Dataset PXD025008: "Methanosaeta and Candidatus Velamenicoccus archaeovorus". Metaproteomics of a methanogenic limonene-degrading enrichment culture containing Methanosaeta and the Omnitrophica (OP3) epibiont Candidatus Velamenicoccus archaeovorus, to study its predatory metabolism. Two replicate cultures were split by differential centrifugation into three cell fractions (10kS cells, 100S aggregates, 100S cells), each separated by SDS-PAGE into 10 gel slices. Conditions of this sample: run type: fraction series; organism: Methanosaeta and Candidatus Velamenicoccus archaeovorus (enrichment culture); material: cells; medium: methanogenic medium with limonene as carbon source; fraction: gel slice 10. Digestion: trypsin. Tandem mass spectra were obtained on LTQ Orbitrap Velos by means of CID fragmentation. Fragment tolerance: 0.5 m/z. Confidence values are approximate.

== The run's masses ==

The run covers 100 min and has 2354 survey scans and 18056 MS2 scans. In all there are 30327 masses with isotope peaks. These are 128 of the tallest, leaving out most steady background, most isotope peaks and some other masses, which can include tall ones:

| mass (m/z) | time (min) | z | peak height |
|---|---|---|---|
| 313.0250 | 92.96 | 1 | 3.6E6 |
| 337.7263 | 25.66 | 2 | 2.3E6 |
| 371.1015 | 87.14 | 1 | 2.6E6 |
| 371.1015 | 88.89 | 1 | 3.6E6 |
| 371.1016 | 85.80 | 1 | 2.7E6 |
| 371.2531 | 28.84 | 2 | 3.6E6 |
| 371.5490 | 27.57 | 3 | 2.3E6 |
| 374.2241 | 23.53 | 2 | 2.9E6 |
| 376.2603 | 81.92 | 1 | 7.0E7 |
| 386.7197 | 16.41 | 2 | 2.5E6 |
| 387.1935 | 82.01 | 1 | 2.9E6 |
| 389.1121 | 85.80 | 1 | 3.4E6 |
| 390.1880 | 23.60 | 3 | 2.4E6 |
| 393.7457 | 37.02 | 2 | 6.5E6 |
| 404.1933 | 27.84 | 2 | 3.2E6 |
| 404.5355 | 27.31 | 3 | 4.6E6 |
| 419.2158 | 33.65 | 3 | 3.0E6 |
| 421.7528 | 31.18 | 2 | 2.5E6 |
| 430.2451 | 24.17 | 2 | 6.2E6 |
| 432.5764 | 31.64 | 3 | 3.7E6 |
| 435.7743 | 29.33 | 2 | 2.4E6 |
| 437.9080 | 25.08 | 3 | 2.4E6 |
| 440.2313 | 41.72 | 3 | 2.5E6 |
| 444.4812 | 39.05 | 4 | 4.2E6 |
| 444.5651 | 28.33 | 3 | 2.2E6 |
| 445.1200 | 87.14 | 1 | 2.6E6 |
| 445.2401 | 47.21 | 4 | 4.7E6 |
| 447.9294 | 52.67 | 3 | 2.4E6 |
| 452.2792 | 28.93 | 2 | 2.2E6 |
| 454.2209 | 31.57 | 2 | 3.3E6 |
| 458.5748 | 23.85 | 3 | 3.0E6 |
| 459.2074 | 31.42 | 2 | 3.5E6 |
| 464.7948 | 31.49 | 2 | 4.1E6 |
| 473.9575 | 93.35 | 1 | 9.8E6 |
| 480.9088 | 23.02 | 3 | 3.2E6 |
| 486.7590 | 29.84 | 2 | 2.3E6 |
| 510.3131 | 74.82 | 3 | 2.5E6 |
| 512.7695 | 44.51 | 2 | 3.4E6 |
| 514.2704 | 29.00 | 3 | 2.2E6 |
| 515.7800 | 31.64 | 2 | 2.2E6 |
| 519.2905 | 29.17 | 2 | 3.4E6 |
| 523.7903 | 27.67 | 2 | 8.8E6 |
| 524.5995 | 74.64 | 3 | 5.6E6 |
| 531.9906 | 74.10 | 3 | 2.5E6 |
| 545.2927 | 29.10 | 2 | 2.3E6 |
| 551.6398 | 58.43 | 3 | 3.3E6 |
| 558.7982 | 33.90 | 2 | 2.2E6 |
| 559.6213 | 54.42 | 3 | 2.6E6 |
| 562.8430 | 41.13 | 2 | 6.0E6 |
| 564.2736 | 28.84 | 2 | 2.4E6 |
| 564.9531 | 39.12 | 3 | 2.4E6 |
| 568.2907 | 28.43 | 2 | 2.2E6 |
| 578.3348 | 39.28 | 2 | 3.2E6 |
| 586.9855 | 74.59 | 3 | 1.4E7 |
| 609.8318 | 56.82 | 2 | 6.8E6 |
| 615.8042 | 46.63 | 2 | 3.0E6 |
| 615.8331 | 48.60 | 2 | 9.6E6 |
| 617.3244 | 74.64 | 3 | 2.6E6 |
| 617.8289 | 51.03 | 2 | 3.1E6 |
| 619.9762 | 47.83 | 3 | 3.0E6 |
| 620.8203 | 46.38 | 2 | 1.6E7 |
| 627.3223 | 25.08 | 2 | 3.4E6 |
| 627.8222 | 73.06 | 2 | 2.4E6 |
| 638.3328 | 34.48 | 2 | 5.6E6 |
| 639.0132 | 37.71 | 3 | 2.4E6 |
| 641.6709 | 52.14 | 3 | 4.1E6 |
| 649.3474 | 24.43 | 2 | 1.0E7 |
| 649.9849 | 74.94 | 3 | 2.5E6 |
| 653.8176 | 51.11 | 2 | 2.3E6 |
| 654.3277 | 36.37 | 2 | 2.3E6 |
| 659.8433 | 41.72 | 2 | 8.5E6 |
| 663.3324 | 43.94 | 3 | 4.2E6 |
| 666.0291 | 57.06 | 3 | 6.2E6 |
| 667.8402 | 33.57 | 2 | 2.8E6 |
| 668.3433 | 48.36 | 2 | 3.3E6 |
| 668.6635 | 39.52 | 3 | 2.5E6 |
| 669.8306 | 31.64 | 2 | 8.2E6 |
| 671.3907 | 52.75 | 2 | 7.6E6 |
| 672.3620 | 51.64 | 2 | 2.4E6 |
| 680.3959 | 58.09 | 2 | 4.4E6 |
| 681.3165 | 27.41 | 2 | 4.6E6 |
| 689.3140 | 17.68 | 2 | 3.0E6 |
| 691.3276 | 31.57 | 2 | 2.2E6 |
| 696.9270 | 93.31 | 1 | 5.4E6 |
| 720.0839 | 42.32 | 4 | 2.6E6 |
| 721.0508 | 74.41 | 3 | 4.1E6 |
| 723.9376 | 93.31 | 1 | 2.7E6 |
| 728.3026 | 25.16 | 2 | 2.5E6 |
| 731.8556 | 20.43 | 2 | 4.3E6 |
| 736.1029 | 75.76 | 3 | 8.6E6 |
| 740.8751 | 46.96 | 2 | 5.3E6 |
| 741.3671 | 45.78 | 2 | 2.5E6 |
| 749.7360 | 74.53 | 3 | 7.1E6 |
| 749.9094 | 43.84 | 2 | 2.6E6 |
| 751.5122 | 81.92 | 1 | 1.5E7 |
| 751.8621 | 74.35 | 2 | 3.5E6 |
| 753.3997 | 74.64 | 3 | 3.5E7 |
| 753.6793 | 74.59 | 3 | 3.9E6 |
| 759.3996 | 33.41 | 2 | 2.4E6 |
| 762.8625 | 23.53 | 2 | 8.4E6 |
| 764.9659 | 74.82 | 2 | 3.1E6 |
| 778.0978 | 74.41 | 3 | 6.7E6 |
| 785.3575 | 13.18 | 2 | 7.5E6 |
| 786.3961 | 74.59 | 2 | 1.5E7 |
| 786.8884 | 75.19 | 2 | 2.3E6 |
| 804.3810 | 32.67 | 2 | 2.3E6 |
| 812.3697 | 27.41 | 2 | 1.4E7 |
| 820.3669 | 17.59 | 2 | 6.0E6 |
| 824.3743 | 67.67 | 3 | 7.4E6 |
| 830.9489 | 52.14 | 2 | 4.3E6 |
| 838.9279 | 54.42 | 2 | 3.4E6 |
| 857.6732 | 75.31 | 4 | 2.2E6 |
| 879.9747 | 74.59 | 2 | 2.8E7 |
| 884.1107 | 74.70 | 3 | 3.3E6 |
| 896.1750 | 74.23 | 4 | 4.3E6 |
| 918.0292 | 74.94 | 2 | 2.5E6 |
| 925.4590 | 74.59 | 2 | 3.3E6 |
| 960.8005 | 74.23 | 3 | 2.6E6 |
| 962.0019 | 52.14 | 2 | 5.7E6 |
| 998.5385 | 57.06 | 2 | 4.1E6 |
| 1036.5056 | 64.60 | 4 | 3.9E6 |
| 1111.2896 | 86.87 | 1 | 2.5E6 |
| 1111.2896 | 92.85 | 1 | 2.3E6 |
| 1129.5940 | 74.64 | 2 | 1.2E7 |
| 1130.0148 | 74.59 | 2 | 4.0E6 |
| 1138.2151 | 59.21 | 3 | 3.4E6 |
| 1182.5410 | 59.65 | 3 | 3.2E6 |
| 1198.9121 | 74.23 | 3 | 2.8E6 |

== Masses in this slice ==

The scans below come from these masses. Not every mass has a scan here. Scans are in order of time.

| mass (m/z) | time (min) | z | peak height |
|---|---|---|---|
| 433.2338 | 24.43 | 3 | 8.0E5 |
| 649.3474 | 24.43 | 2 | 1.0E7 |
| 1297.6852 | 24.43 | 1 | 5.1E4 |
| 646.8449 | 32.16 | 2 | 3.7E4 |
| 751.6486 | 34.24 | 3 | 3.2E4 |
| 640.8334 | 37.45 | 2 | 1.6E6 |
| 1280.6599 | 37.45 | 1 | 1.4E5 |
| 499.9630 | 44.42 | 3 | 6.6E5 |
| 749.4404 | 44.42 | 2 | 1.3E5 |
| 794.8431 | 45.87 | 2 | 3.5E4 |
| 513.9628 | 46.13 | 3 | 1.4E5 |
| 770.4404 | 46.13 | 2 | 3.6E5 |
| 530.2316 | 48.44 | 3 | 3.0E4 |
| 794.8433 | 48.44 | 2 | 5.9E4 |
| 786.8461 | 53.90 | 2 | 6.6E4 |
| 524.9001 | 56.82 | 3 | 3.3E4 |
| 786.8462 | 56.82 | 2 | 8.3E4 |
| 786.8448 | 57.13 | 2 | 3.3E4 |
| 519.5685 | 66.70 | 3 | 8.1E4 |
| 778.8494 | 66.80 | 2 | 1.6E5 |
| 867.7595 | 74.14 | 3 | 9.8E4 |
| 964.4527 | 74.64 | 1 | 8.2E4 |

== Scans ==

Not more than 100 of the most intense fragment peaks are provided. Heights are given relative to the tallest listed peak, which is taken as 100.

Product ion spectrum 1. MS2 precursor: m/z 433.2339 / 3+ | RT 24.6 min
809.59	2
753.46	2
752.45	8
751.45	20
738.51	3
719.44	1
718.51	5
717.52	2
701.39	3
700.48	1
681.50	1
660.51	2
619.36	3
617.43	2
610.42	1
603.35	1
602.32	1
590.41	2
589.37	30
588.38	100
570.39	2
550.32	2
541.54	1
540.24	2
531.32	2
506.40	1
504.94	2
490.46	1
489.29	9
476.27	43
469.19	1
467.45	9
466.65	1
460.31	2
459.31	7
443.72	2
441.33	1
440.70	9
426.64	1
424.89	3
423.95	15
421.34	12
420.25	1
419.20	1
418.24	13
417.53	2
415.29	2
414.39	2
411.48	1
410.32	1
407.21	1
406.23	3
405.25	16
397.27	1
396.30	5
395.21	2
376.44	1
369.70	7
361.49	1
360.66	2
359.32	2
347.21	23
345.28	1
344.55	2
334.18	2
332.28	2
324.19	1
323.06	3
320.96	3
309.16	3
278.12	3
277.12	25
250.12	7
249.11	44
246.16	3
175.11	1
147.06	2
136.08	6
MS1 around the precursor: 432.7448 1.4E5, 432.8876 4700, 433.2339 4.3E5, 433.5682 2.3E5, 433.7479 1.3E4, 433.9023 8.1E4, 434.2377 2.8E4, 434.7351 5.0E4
ID: QIVAPTAGAAAGDR
Posterior probability: 90%
Not ruled out: n/a
Fragment ions: {"y3+": 347.21, "y4+": 418.24, "y5+": 489.29, "y7+": 617.43, "y7++": 309.16, "y10++": 443.72, "b8+": 738.51, "b8++": 369.70, "b9++": 405.25, "b10++": 440.70, "b11++": 476.27, "b12++": 504.94, "b9-H2O++": 396.30, "b11-H2O++": 467.45, "y4+ isotope": 419.20, "y5+ isotope": 490.46}

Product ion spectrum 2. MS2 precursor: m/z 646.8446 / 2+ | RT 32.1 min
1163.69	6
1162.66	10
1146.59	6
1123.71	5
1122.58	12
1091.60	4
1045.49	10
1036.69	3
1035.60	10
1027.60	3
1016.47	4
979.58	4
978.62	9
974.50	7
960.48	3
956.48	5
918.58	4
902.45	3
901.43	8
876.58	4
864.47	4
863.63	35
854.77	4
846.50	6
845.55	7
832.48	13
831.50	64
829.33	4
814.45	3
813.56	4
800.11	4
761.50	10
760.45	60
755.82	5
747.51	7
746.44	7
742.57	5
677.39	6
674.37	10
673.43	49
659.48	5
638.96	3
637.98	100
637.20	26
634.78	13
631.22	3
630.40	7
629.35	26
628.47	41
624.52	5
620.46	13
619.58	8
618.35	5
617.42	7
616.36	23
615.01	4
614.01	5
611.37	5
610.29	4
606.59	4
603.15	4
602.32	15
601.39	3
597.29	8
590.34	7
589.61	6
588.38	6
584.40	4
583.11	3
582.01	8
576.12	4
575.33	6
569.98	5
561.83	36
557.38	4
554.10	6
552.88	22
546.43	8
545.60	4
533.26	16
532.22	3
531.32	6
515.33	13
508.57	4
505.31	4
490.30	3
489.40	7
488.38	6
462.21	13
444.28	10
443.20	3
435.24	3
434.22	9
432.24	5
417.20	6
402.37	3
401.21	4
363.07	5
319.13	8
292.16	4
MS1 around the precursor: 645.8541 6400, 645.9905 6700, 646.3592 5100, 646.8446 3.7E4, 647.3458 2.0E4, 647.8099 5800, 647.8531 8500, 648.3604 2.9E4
ID: VASGFASGPSLATK
Posterior probability: 99%
Not ruled out: n/a
Fragment ions: {"y3+": 319.13, "y4+": 432.24, "y6+": 616.36, "y7+": 673.43, "y8+": 760.45, "y9+": 831.50, "y10+": 978.62, "y11+": 1035.60, "y12+": 1122.58, "y12++": 561.83, "y13++": 597.29, "b5+": 462.21, "b6+": 533.26, "b7+": 620.46, "b8+": 677.39, "b11+": 974.50, "b12+": 1045.49, "b13+": 1146.59, "y9-H2O+": 813.56, "y10-H2O+": 960.48, "y12-H2O++": 552.88, "b5-H2O+": 444.28, "b6-H2O+": 515.33, "b7-H2O+": 602.32, "b11-H2O+": 956.48, "b12-H2O+": 1027.60, "a5+": 434.22, "a6+": 505.31, "a9+": 746.44, "precursor-H2O++": 637.98, "b7-H2O+ isotope": 603.15, "y6+ isotope": 617.42, "y7+ isotope": 674.37, "y8+ isotope": 761.50, "y9+ isotope": 832.48, "y10+ isotope": 979.58, "y11+ isotope": 1036.69, "y12+ isotope": 1123.71}

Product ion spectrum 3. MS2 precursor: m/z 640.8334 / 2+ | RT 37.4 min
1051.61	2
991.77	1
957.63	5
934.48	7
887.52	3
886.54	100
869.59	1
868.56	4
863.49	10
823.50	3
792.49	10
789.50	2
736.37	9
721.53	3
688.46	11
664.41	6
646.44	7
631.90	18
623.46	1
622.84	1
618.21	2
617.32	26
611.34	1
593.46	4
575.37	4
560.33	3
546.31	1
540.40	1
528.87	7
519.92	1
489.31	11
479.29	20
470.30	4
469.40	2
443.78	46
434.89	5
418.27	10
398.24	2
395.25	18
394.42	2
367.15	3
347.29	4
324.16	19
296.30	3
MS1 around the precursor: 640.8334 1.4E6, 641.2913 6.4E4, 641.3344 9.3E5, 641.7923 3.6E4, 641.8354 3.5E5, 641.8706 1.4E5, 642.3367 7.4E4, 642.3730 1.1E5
Relative to scan 1, the neutral mass is about 17.03 Da lighter. Recurring here: that scan's y3+, y4+, y5+, y7+ and y10++. Moved by the same mass: that scan's b8+ to 721.53.
ID: [-17.0265]-QIVAPTAGAAAGDR
Posterior probability: 99%
Not ruled out: n/a
Fragment ions: {"y3+": 347.29, "y4+": 418.27, "y5+": 489.31, "y6+": 560.33, "y7+": 617.32, "y8+": 688.46, "y10+": 886.54, "y10++": 443.78, "y11+": 957.63, "y11++": 479.29, "y12++": 528.87, "b3+": 324.16, "b4+": 395.25, "b6+": 593.46, "b7+": 664.41, "b8+": 721.53, "b9+": 792.49, "b10+": 863.49, "b11+": 934.48, "y10-H2O+": 868.56, "y10-H2O++": 434.89, "y11-H2O++": 470.30, "b6-H2O+": 575.37, "b7-H2O+": 646.44, "a3+": 296.30, "a4+": 367.15, "precursor-H2O++": 631.90, "y7+ isotope": 618.21, "y10-H2O+ isotope": 869.59, "y10+ isotope": 887.52}

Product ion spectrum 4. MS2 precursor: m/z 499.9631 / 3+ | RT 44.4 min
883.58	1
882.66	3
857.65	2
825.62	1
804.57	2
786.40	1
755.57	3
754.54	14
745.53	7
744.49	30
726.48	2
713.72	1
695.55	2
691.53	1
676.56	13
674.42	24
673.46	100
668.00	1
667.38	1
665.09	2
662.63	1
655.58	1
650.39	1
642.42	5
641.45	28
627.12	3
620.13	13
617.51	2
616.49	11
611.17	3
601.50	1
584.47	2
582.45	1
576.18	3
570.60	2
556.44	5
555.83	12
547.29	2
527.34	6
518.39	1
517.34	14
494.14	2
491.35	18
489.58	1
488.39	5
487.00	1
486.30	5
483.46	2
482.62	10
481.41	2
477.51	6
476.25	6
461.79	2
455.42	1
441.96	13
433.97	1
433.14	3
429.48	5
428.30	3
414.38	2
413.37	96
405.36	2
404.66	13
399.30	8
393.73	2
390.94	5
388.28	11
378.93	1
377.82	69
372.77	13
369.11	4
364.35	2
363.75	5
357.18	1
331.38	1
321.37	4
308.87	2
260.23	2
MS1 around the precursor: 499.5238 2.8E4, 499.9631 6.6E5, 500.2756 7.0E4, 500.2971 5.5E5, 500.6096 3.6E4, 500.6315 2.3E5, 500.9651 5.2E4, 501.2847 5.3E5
ID: RTVAVNLAGVEGALK
Posterior probability: 99%
Not ruled out: n/a
Fragment ions: {"y4+": 388.28, "y5+": 517.34, "y6+": 616.49, "y7+": 673.46, "y8+": 744.49, "y8++": 372.77, "y9+": 857.65, "y9++": 429.48, "y10++": 486.30, "b4+": 428.30, "b6+": 641.45, "b6++": 321.37, "b7+": 754.54, "b7++": 377.82, "b8++": 413.37, "b9+": 882.66, "b9++": 441.96, "b10++": 491.35, "b11++": 555.83, "b12++": 584.47, "b13++": 620.13, "b14++": 676.56, "b10-H2O++": 482.62, "b8-H2O++ or b8-NH3++": 404.66, "y5+ isotope": 518.39, "y6+ isotope": 617.51, "b6+ isotope": 642.42, "y7+ isotope": 674.42, "y8+ isotope": 745.53, "b7+ isotope": 755.57, "b9+ isotope": 883.58}

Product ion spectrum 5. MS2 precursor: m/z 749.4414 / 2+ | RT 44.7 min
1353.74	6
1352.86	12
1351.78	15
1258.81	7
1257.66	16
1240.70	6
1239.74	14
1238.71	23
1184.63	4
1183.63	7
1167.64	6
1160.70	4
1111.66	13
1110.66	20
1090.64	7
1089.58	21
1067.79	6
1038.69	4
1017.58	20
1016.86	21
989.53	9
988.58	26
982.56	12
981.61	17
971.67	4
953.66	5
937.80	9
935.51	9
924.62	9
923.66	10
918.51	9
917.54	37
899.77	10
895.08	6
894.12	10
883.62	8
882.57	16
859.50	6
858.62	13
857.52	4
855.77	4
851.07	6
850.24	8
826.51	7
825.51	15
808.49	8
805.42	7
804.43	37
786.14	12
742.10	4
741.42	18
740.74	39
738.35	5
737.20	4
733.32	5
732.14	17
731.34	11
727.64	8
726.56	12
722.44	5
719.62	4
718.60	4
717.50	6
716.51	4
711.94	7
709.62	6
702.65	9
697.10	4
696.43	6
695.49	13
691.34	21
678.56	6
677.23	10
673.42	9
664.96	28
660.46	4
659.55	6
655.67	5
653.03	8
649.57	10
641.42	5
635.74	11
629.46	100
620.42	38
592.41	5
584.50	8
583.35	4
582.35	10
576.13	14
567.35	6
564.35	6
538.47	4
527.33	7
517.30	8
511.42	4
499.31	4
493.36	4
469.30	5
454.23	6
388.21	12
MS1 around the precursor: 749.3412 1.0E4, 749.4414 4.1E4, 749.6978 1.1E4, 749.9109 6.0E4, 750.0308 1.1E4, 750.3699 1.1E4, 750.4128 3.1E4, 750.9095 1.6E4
The same neutral mass as scan 4, at another charge and at about the same time. Shared peaks include scan 4's b6+, b9+, y4+, y5+, y7+ and y9+.
ID: RTVAVNLAGVEGALK
Posterior probability: 99%
Not ruled out: n/a
Fragment ions: {"y4+": 388.21, "y5+": 517.30, "y7+": 673.42, "y9+": 857.52, "y10+": 971.67, "b5+": 527.33, "b6+": 641.42, "b8+": 825.51, "b9+": 882.57, "b10+": 981.61, "b11+": 1110.66, "b12+": 1167.64, "b13+": 1238.71, "b14+": 1351.78, "b8-NH3+": 808.49, "precursor-H2O++": 740.74, "b8+ isotope": 826.51, "b9+ isotope": 883.62, "b10+ isotope": 982.56, "b11+ isotope": 1111.66, "b13+ isotope": 1239.74, "b14+ isotope": 1352.86}

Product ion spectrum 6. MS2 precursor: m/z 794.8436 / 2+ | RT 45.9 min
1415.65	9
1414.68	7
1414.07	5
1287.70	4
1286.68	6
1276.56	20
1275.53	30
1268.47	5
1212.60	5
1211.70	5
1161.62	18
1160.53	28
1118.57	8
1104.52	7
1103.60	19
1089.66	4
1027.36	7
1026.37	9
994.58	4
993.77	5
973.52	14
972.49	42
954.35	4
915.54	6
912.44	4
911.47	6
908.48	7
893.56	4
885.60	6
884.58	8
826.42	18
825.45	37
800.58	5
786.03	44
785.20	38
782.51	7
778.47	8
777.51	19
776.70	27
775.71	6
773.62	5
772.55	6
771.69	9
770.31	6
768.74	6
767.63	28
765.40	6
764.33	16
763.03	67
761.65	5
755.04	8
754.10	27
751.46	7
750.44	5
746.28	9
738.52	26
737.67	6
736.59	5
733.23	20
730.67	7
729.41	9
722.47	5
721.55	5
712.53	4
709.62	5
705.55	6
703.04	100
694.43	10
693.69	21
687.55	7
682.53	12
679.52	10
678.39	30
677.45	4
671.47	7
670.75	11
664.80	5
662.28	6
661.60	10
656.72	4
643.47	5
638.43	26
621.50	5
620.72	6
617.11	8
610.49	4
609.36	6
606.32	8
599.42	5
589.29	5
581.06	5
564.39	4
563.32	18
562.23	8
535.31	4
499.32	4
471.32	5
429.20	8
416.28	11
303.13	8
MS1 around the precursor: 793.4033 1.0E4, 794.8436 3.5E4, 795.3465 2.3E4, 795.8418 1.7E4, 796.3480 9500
ID: LAEDGMM[+15.9949]FDM[+15.9949]LQR
Posterior probability: 99%
Not ruled out: n/a
Fragment ions: {"y2+": 303.13, "y3+": 416.28, "y4+": 563.32, "y5+": 678.39, "y6+": 825.45, "y7+": 972.49, "y8+": 1103.60, "y9+": 1160.53, "y10+": 1275.53, "y10++": 638.43, "y11++": 703.04, "y12++": 738.52, "b4+": 429.20, "b7+": 764.33, "b8+": 911.47, "b9+": 1026.37, "b11+": 1286.68, "b12+": 1414.68, "y12-H2O++": 729.41, "b7-H2O+": 746.28, "b11-H2O+": 1268.47, "a6+": 589.29, "precursor-H2O++": 786.03, "y4+ isotope": 564.39, "y5+ isotope": 679.52, "b7+ isotope": 765.40, "y6+ isotope": 826.42, "b8+ isotope": 912.44, "y7+ isotope": 973.52, "b9+ isotope": 1027.36, "y8+ isotope": 1104.52, "y9+ isotope": 1161.62, "y10+ isotope": 1276.56, "b11+ isotope": 1287.70}

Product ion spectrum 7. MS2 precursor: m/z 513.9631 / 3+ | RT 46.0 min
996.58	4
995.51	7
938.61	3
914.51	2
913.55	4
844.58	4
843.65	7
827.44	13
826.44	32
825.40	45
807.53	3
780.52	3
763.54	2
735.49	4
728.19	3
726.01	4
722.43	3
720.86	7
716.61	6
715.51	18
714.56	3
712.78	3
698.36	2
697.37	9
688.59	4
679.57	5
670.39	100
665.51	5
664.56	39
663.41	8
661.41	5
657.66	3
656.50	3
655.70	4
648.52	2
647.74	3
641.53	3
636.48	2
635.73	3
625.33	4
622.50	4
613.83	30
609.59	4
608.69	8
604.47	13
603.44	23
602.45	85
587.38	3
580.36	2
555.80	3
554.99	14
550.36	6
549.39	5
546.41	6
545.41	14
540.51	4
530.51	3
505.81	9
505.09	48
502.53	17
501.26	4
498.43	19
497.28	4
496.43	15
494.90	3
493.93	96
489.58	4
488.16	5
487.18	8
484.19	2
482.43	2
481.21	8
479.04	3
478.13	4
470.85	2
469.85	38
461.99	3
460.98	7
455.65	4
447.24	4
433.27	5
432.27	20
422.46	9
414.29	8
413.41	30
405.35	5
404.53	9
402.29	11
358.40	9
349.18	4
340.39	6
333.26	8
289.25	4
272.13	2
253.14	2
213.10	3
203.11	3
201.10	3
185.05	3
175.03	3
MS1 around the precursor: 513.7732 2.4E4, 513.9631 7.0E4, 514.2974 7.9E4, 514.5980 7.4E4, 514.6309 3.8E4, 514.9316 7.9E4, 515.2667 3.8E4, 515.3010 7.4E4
ID: VIGPNSEQLGIVSVK
Posterior probability: 99%
Not ruled out: n/a
Fragment ions: {"y3+": 333.26, "y4+": 432.27, "y5+": 545.41, "y6+": 602.45, "y7+": 715.51, "y7++": 358.40, "y8+": 843.65, "y8++": 422.46, "y11++": 587.38, "y13++": 664.56, "b2+": 213.10, "b5+": 481.21, "b8+": 825.40, "b9+": 938.61, "b9++": 469.85, "b10+": 995.51, "b10++": 498.43, "b11++": 554.99, "b6-H2O+": 550.36, "b8-H2O++": 404.53, "b8++ or y8-H2O++": 413.41, "b7+ or b14++": 697.37, "y4+ isotope": 433.27, "y5+ isotope": 546.41, "y6+ isotope": 603.44, "y7+ isotope": 716.61, "y8+ isotope": 844.58, "b10+ isotope": 996.58}

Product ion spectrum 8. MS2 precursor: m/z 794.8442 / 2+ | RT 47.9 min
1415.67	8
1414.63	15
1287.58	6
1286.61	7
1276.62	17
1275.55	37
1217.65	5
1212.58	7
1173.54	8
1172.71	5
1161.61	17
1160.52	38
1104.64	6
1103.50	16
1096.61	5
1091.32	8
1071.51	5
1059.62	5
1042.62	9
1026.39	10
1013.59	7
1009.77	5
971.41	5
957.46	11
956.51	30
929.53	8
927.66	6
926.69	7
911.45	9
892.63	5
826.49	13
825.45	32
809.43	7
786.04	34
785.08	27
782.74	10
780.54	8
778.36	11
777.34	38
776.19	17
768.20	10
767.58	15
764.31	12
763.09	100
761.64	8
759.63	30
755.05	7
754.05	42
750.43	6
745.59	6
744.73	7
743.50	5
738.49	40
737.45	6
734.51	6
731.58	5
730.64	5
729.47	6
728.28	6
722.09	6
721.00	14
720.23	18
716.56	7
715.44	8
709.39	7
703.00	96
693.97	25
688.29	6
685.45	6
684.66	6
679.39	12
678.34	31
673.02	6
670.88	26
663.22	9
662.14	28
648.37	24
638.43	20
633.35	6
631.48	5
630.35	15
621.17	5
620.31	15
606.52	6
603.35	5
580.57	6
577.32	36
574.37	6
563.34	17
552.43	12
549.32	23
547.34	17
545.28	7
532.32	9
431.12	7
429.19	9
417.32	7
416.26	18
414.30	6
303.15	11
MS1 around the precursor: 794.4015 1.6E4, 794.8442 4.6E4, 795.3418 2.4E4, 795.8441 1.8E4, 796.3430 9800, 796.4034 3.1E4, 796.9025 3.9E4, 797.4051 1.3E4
Same precursor as scan 6, but 2 min later. A modification may sit on another residue here, which would move the fragments between the two sites. The peaks in common include scan 6's y5+, y6+, y8+, y9+, y10+, y10++, y11++ and y12++.
ID: LAEDGM[+15.9949]MFDM[+15.9949]LQR
Posterior probability: 95%
Not ruled out: n/a
Fragment ions: {"y2+": 303.15, "y3+": 416.26, "y4+": 563.34, "y5+": 678.34, "y6+": 825.45, "y7+": 956.51, "y8+": 1103.50, "y8++": 552.43, "y9+": 1160.52, "y10+": 1275.55, "y10++": 638.43, "y11++": 703.00, "y12++": 738.49, "b4+": 429.19, "b6+": 633.35, "b8+": 911.45, "b9+": 1026.39, "b10+": 1173.54, "b11+": 1286.61, "b12+": 1414.63, "y4-H2O+": 545.28, "y11-H2O++": 693.97, "precursor-H2O++": 786.04, "y5+ isotope": 679.39, "y6+ isotope": 826.49, "y7+ isotope": 957.46, "y8+ isotope": 1104.64, "y9+ isotope": 1161.61, "y10+ isotope": 1276.62, "b11+ isotope": 1287.58, "b12+ isotope": 1415.67}

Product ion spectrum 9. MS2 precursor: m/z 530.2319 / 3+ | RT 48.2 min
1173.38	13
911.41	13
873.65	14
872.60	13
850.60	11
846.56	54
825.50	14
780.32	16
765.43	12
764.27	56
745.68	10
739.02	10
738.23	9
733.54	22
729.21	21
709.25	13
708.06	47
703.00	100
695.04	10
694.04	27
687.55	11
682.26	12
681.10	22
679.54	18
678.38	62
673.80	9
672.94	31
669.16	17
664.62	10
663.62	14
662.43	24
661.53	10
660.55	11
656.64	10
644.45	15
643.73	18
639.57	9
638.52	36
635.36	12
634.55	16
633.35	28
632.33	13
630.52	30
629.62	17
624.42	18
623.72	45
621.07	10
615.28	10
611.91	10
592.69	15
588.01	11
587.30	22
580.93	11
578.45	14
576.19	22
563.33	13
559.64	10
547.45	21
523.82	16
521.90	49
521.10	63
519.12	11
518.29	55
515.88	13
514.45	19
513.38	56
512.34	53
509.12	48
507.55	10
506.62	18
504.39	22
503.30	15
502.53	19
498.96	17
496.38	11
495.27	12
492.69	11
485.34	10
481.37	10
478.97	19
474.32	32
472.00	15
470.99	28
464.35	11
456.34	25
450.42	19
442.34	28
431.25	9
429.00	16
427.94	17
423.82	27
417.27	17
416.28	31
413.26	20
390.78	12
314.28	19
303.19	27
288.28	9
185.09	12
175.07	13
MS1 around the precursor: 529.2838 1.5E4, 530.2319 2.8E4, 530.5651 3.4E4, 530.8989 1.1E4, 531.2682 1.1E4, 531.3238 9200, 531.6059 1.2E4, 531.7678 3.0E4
Same neutral mass as scan 8, in a different charge state and at about the same time. Shared peaks include scan 8's y2+, y3+, y4+, y5+, y6+, y10++, y11++ and y12++.
ID: LAEDGM[+15.9949]MFDM[+15.9949]LQR
Posterior probability: 98%
Not ruled out: n/a
Fragment ions: {"y1+": 175.07, "y2+": 303.19, "y3+": 416.28, "y4+": 563.33, "y5+": 678.38, "y6+": 825.50, "y6++": 413.26, "y7++": 478.97, "y9++": 580.93, "y10++": 638.52, "y11++": 703.00, "y12++": 738.23, "b2+": 185.09, "b3+": 314.28, "b6+": 633.35, "b7+": 764.27, "b8+": 911.41, "b8++": 456.34, "b10+": 1173.38, "b10++": 587.30, "b11++": 643.73, "b12++": 708.06, "b6-H2O+": 615.28, "y5+ isotope": 679.54, "b7+ isotope": 765.43}

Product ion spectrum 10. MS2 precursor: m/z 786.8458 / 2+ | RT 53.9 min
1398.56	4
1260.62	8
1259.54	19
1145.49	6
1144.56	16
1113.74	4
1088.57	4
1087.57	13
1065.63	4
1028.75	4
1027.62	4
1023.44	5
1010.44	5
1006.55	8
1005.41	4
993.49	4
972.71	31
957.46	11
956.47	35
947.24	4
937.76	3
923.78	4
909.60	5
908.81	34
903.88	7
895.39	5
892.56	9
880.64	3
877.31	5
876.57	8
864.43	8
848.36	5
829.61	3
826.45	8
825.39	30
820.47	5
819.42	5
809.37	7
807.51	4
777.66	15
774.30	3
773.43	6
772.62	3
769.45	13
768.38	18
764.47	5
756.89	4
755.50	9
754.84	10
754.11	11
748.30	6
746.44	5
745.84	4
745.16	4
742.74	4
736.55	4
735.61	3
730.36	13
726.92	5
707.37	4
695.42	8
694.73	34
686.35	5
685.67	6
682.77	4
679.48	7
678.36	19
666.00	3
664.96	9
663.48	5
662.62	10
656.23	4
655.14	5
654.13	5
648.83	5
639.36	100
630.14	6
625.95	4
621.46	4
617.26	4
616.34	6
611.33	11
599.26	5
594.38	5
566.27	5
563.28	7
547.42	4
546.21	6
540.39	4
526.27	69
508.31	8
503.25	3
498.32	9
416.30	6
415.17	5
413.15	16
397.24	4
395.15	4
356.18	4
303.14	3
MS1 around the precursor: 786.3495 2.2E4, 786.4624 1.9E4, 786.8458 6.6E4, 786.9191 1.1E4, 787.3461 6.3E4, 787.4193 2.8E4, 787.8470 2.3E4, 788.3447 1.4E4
Compared with scan 6, this peptide measures about 16.00 Da lighter. Shared peaks include scan 6's y2+, y3+, y4+, y5+ and y6+. Shifted by that mass: that scan's b7+ to 748.30, b8+ to 895.39, b9+ to 1010.44, b12+ to 1398.56, y7+ to 956.47.
ID: LAEDGMMFDM[+15.9949]LQR
Posterior probability: 99%
Not ruled out: n/a
Fragment ions: {"y2+": 303.14, "y3+": 416.30, "y4+": 563.28, "y5+": 678.36, "y6+": 825.39, "y6++": 413.15, "y7+": 956.47, "y8+": 1087.57, "y9+": 1144.56, "y10+": 1259.54, "y11++": 694.73, "b7+": 748.30, "b8+": 895.39, "b9+": 1010.44, "b12+": 1398.56, "y6-H2O+": 807.51, "b6-H2O+": 599.26, "b8-H2O+": 877.31, "b7-H2O+ or y12++": 730.36, "precursor-H2O++": 777.66, "y5+ isotope": 679.48, "y6+ isotope": 826.45, "y7+ isotope": 957.46, "y8+ isotope": 1088.57, "y9+ isotope": 1145.49, "y10+ isotope": 1260.62}

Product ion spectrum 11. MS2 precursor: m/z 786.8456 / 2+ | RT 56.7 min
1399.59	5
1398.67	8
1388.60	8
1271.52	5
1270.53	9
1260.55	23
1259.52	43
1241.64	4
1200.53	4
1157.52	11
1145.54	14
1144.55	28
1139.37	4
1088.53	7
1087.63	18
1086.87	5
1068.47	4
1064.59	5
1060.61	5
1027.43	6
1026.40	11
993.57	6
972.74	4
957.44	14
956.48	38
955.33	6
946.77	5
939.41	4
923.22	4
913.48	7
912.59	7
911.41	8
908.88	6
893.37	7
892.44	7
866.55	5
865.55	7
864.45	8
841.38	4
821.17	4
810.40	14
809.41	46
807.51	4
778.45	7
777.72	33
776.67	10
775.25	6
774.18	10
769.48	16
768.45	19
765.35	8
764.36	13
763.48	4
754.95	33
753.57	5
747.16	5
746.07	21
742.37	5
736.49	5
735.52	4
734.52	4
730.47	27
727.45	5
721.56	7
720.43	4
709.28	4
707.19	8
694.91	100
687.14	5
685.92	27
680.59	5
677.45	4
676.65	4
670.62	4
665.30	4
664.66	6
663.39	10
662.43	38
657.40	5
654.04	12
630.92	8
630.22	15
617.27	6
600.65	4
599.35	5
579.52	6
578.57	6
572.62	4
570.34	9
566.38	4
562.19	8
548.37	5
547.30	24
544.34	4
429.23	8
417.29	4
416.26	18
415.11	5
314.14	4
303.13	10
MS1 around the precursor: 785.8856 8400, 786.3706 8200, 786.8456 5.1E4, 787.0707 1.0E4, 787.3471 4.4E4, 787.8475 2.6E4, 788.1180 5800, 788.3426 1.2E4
Same precursor as scan 10, but 3 min later. A modification may sit on another residue here, which would move the fragments between the two sites. Shared peaks include that scan's b12+, y2+, y3+, y7+, y8+, y9+, y10+ and y11++.
ID: LAEDGMM[+15.9949]FDMLQR
Posterior probability: 99%
Not ruled out: n/a
Fragment ions: {"y2+": 303.13, "y3+": 416.26, "y4+": 547.30, "y5+": 662.43, "y6+": 809.41, "y7+": 956.48, "y8+": 1087.63, "y9+": 1144.55, "y10+": 1259.52, "y10++": 630.22, "y11+": 1388.60, "y11++": 694.91, "y12++": 730.47, "b3+": 314.14, "b4+": 429.23, "b6+": 617.27, "b7+": 764.36, "b8+": 911.41, "b9+": 1026.40, "b10+": 1157.52, "b11+": 1270.53, "b12+": 1398.67, "y7-NH3+": 939.41, "y10-H2O+": 1241.64, "y11-H2O++": 685.92, "b6-H2O+": 599.35, "b10-H2O+": 1139.37, "precursor-H2O++": 777.72, "y3+ isotope": 417.29, "y4+ isotope": 548.37, "y5+ isotope": 663.39, "b7+ isotope": 765.35, "y6+ isotope": 810.40, "y7+ isotope": 957.44, "b9+ isotope": 1027.43, "y8+ isotope": 1088.53, "y9+ isotope": 1145.54, "y10+ isotope": 1260.55, "b11+ isotope": 1271.52, "b12+ isotope": 1399.59}

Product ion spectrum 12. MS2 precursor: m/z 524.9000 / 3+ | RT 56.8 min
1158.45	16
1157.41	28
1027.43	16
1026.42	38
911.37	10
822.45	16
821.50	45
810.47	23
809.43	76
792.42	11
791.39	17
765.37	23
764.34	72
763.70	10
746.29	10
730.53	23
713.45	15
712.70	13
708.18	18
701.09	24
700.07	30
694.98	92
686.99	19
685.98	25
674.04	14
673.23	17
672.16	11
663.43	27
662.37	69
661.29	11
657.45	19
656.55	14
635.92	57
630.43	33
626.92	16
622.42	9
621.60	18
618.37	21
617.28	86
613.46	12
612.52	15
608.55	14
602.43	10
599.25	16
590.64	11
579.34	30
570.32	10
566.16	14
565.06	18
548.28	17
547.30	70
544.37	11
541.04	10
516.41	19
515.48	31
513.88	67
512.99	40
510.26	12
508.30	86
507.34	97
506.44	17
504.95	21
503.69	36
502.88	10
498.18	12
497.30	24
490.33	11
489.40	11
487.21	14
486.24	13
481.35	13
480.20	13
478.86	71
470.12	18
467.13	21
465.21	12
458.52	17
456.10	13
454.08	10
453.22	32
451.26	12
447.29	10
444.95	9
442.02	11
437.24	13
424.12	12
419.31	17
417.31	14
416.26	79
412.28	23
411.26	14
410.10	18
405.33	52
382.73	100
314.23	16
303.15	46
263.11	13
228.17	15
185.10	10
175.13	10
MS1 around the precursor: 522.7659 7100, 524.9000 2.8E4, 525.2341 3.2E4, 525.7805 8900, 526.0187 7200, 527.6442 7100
Same neutral mass as scan 10, in a different charge state, but 3 min later. A modification may sit on another residue here, which would move the fragments between the two sites. Recurring here: scan 10's y2+, y3+ and y11++.
ID: LAEDGMM[+15.9949]FDMLQR
Posterior probability: 99%
Not ruled out: n/a
Fragment ions: {"y1+": 175.13, "y2+": 303.15, "y3+": 416.26, "y4+": 547.30, "y5+": 662.37, "y6+": 809.43, "y6++": 405.33, "y7++": 478.86, "y8++": 544.37, "y10++": 630.43, "y11++": 694.98, "y12++": 730.53, "b2+": 185.10, "b3+": 314.23, "b5+": 486.24, "b6+": 617.28, "b7+": 764.34, "b7++": 382.73, "b8+": 911.37, "b9+": 1026.42, "b9++": 513.88, "b10+": 1157.41, "b10++": 579.34, "b11++": 635.92, "b12++": 700.07, "b6-H2O+": 599.25, "b7-H2O+": 746.29, "y3+ isotope": 417.31, "y4+ isotope": 548.28, "b6+ isotope": 618.37, "y5+ isotope": 663.43, "b7+ isotope": 765.37, "y6+ isotope": 810.47, "b9+ isotope": 1027.43, "b10+ isotope": 1158.45}

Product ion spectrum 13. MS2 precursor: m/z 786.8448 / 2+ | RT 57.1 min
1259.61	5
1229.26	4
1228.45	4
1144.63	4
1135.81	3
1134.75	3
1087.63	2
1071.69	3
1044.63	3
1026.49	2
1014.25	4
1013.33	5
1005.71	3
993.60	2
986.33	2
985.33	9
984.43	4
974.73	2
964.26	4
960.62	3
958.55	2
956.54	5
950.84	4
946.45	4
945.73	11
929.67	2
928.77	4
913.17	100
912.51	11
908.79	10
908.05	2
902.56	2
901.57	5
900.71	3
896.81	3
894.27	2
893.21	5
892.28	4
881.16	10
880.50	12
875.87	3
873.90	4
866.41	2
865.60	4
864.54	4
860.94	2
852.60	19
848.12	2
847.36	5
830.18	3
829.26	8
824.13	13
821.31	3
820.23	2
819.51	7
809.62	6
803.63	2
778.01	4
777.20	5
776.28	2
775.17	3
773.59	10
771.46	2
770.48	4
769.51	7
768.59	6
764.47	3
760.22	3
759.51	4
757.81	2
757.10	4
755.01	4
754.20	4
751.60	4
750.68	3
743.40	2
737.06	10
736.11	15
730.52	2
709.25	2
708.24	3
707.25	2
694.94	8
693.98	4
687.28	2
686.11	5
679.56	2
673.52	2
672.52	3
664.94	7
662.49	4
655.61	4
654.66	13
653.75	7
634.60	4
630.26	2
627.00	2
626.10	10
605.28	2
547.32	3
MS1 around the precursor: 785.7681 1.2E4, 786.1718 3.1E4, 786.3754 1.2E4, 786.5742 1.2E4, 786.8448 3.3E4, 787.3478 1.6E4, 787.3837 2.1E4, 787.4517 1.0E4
The same precursor as scan 11 and at about the same time. The peaks in common include scan 11's b9+, y4+, y10+ and y11++.
ID: LAEDGMM[+15.9949]FDMLQR
Posterior probability: 75%
Not ruled out: LAEDGM[+15.9949]MFDMLQR, probability 10%
The doubt is over which residue is modified.
Fragment ions, taking the likeliest candidate: {"y4+": 547.32, "y10+": 1259.61, "y11++": 694.94, "b9+": 1026.49}

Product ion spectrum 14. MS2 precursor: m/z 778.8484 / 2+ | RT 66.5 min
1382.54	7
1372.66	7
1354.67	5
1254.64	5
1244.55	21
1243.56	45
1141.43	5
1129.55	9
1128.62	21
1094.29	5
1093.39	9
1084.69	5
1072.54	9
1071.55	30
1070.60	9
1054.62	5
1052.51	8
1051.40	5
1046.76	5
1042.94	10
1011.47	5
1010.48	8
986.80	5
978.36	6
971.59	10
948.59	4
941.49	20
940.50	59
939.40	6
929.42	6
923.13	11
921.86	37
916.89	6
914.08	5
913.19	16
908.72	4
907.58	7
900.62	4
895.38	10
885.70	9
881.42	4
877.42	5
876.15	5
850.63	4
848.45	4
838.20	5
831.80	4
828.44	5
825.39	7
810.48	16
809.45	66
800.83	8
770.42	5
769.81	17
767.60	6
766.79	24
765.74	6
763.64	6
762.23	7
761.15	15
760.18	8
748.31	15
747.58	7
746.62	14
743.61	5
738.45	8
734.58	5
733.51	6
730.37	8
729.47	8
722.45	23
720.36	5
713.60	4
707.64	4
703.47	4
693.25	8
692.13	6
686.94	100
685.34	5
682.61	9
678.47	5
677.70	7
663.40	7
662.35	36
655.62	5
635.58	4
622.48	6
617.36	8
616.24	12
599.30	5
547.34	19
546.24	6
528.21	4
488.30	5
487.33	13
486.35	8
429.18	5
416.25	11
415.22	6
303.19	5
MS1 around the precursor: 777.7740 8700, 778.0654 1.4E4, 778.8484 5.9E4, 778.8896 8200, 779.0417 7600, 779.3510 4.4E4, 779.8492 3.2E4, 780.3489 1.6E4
Relative to scan 11, this peptide measures about 15.99 Da lighter. Shared peaks include that scan's b4+, y2+, y3+, y4+, y5+ and y6+. Shifted by that mass: that scan's b7+ to 748.31, b8+ to 895.38, b9+ to 1010.48, b10+ to 1141.43, b11+ to 1254.64.
ID: LAEDGMMFDMLQR
Posterior probability: 99%
Not ruled out: n/a
Fragment ions: {"y2+": 303.19, "y3+": 416.25, "y4+": 547.34, "y5+": 662.35, "y6+": 809.45, "y7+": 940.50, "y8+": 1071.55, "y9+": 1128.62, "y10+": 1243.56, "y11+": 1372.66, "y11++": 686.94, "y12++": 722.45, "b4+": 429.18, "b5+": 486.35, "b7+": 748.31, "b8+": 895.38, "b9+": 1010.48, "b10+": 1141.43, "b11+": 1254.64, "b12+": 1382.54, "b6-H2O+": 599.30, "b7-H2O+": 730.37, "b8-H2O+": 877.42, "a7+": 720.36, "precursor-H2O++": 769.81, "y5+ isotope": 663.40, "y6+ isotope": 810.48, "y7+ isotope": 941.49, "b9+ isotope": 1011.47, "y8+ isotope": 1072.54, "y9+ isotope": 1129.55, "y10+ isotope": 1244.55}

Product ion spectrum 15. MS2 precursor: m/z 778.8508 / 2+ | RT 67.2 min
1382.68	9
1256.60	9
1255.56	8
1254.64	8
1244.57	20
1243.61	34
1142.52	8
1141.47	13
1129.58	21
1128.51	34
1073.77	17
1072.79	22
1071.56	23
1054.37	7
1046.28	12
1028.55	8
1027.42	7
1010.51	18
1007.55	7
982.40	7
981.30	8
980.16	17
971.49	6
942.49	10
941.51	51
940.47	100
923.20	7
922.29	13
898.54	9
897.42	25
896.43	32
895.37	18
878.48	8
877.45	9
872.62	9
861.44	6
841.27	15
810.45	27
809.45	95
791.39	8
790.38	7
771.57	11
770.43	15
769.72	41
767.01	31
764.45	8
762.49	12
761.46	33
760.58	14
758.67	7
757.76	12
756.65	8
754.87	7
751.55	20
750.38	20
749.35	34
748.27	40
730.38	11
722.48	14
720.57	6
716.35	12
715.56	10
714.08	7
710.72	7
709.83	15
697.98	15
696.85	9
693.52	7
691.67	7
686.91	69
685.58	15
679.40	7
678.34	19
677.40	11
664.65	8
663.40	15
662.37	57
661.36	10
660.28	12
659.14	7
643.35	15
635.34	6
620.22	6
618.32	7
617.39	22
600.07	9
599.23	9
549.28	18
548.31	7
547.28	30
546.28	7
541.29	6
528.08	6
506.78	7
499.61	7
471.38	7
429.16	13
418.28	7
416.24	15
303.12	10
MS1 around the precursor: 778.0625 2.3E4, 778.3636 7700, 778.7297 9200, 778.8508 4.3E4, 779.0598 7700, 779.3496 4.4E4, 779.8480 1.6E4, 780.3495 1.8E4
The same precursor as scan 14. Shared peaks include scan 14's y5+, y6+, y7+, y8+, y9+, y10+, y11++ and y12++.
ID: LAEDGMMFDMLQR
Posterior probability: 99%
Not ruled out: n/a
Fragment ions: {"y2+": 303.12, "y3+": 416.24, "y4+": 547.28, "y5+": 662.37, "y6+": 809.45, "y7+": 940.47, "y8+": 1071.56, "y9+": 1128.51, "y10+": 1243.61, "y11++": 686.91, "y12++": 722.48, "b4+": 429.16, "b6+": 617.39, "b7+": 748.27, "b8+": 895.37, "b9+": 1010.51, "b10+": 1141.47, "b11+": 1254.64, "b12+": 1382.68, "y6-H2O+": 791.39, "b6-H2O+": 599.23, "b7-H2O+": 730.38, "b8-H2O+": 877.45, "precursor-H2O++": 769.72, "y4+ isotope": 548.31, "b6+ isotope": 618.32, "y5+ isotope": 663.40, "y6+ isotope": 810.45, "y7+ isotope": 941.51, "y9+ isotope": 1129.58, "b10+ isotope": 1142.52, "y10+ isotope": 1244.57}

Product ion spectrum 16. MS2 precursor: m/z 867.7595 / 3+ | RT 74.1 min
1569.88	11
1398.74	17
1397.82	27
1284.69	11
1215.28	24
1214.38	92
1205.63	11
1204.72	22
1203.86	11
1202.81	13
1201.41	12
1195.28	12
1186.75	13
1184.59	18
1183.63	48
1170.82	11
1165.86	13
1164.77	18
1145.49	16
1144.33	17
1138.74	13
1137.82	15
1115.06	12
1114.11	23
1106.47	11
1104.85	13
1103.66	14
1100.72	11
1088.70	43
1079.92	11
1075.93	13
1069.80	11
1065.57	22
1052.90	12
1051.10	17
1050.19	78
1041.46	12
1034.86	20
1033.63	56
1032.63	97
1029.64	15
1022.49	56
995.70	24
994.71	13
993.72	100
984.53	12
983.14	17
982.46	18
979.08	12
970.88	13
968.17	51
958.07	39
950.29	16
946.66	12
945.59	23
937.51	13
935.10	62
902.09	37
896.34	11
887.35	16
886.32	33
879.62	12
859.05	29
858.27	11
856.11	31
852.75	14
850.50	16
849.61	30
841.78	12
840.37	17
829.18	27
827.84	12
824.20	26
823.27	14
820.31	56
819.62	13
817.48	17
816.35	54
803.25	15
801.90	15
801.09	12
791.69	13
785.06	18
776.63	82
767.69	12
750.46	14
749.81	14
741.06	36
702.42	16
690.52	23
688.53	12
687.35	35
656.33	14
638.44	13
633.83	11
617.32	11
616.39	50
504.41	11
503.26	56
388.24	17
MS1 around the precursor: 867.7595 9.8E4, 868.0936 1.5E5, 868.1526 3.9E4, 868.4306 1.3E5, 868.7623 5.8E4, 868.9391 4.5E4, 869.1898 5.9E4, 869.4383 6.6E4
ID: LIEGGWDDPSITITASEEAIDNVR
Posterior probability: 99%
Not ruled out: n/a
Fragment ions: {"y3+": 388.24, "y4+": 503.26, "y5+": 616.39, "y6+": 687.35, "y7+": 816.35, "y8+": 945.59, "y9+": 1032.63, "y10+": 1103.66, "y11+": 1204.72, "b6+": 656.33, "b8+": 886.32, "b11+": 1183.63, "b12+": 1284.69, "b13+": 1397.82, "b14++": 749.81, "b15+": 1569.88, "b16++": 829.18, "b18++": 958.07, "b19++": 993.72, "b20++": 1050.19, "b22++": 1164.77, "b23++": 1214.38, "b6-H2O+": 638.44, "b13-H2O++": 690.52, "b14-H2O++": 741.06, "b15-H2O++": 776.63, "y4+ isotope": 504.41, "y5+ isotope": 617.32, "y6+ isotope": 688.53, "y7+ isotope": 817.48, "b8+ isotope": 887.35, "y8+ isotope": 946.66, "y9+ isotope": 1033.63, "b11+ isotope": 1184.59, "y11+ isotope": 1205.63, "b13+ isotope": 1398.74}

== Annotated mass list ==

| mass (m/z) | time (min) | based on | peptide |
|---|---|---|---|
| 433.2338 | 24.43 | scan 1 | QIVAPTAGAAAGDR |
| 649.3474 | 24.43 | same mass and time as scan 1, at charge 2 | QIVAPTAGAAAGDR |
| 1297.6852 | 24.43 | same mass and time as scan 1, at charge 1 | QIVAPTAGAAAGDR |
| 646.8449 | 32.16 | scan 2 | VASGFASGPSLATK |
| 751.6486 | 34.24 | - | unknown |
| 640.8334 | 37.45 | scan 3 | [-17.0265]-QIVAPTAGAAAGDR |
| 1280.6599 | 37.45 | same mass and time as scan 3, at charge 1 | [-17.0265]-QIVAPTAGAAAGDR |
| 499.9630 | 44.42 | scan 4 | RTVAVNLAGVEGALK |
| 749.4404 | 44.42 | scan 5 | RTVAVNLAGVEGALK |
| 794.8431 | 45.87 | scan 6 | LAEDGMM[+15.9949]FDM[+15.9949]LQR |
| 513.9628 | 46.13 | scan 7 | VIGPNSEQLGIVSVK |
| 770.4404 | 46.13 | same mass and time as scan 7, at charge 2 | VIGPNSEQLGIVSVK |
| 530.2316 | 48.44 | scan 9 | LAEDGM[+15.9949]MFDM[+15.9949]LQR |
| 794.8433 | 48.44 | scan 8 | LAEDGM[+15.9949]MFDM[+15.9949]LQR |
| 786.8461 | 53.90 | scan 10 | LAEDGMMFDM[+15.9949]LQR |
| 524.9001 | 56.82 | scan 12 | LAEDGMM[+15.9949]FDMLQR |
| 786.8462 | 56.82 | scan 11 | LAEDGMM[+15.9949]FDMLQR |
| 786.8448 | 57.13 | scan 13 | LAEDGMM[+15.9949]FDMLQR (site uncertain) |
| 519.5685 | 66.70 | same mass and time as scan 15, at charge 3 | LAEDGMMFDMLQR |
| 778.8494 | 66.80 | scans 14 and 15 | LAEDGMMFDMLQR |
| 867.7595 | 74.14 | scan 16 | LIEGGWDDPSITITASEEAIDNVR |
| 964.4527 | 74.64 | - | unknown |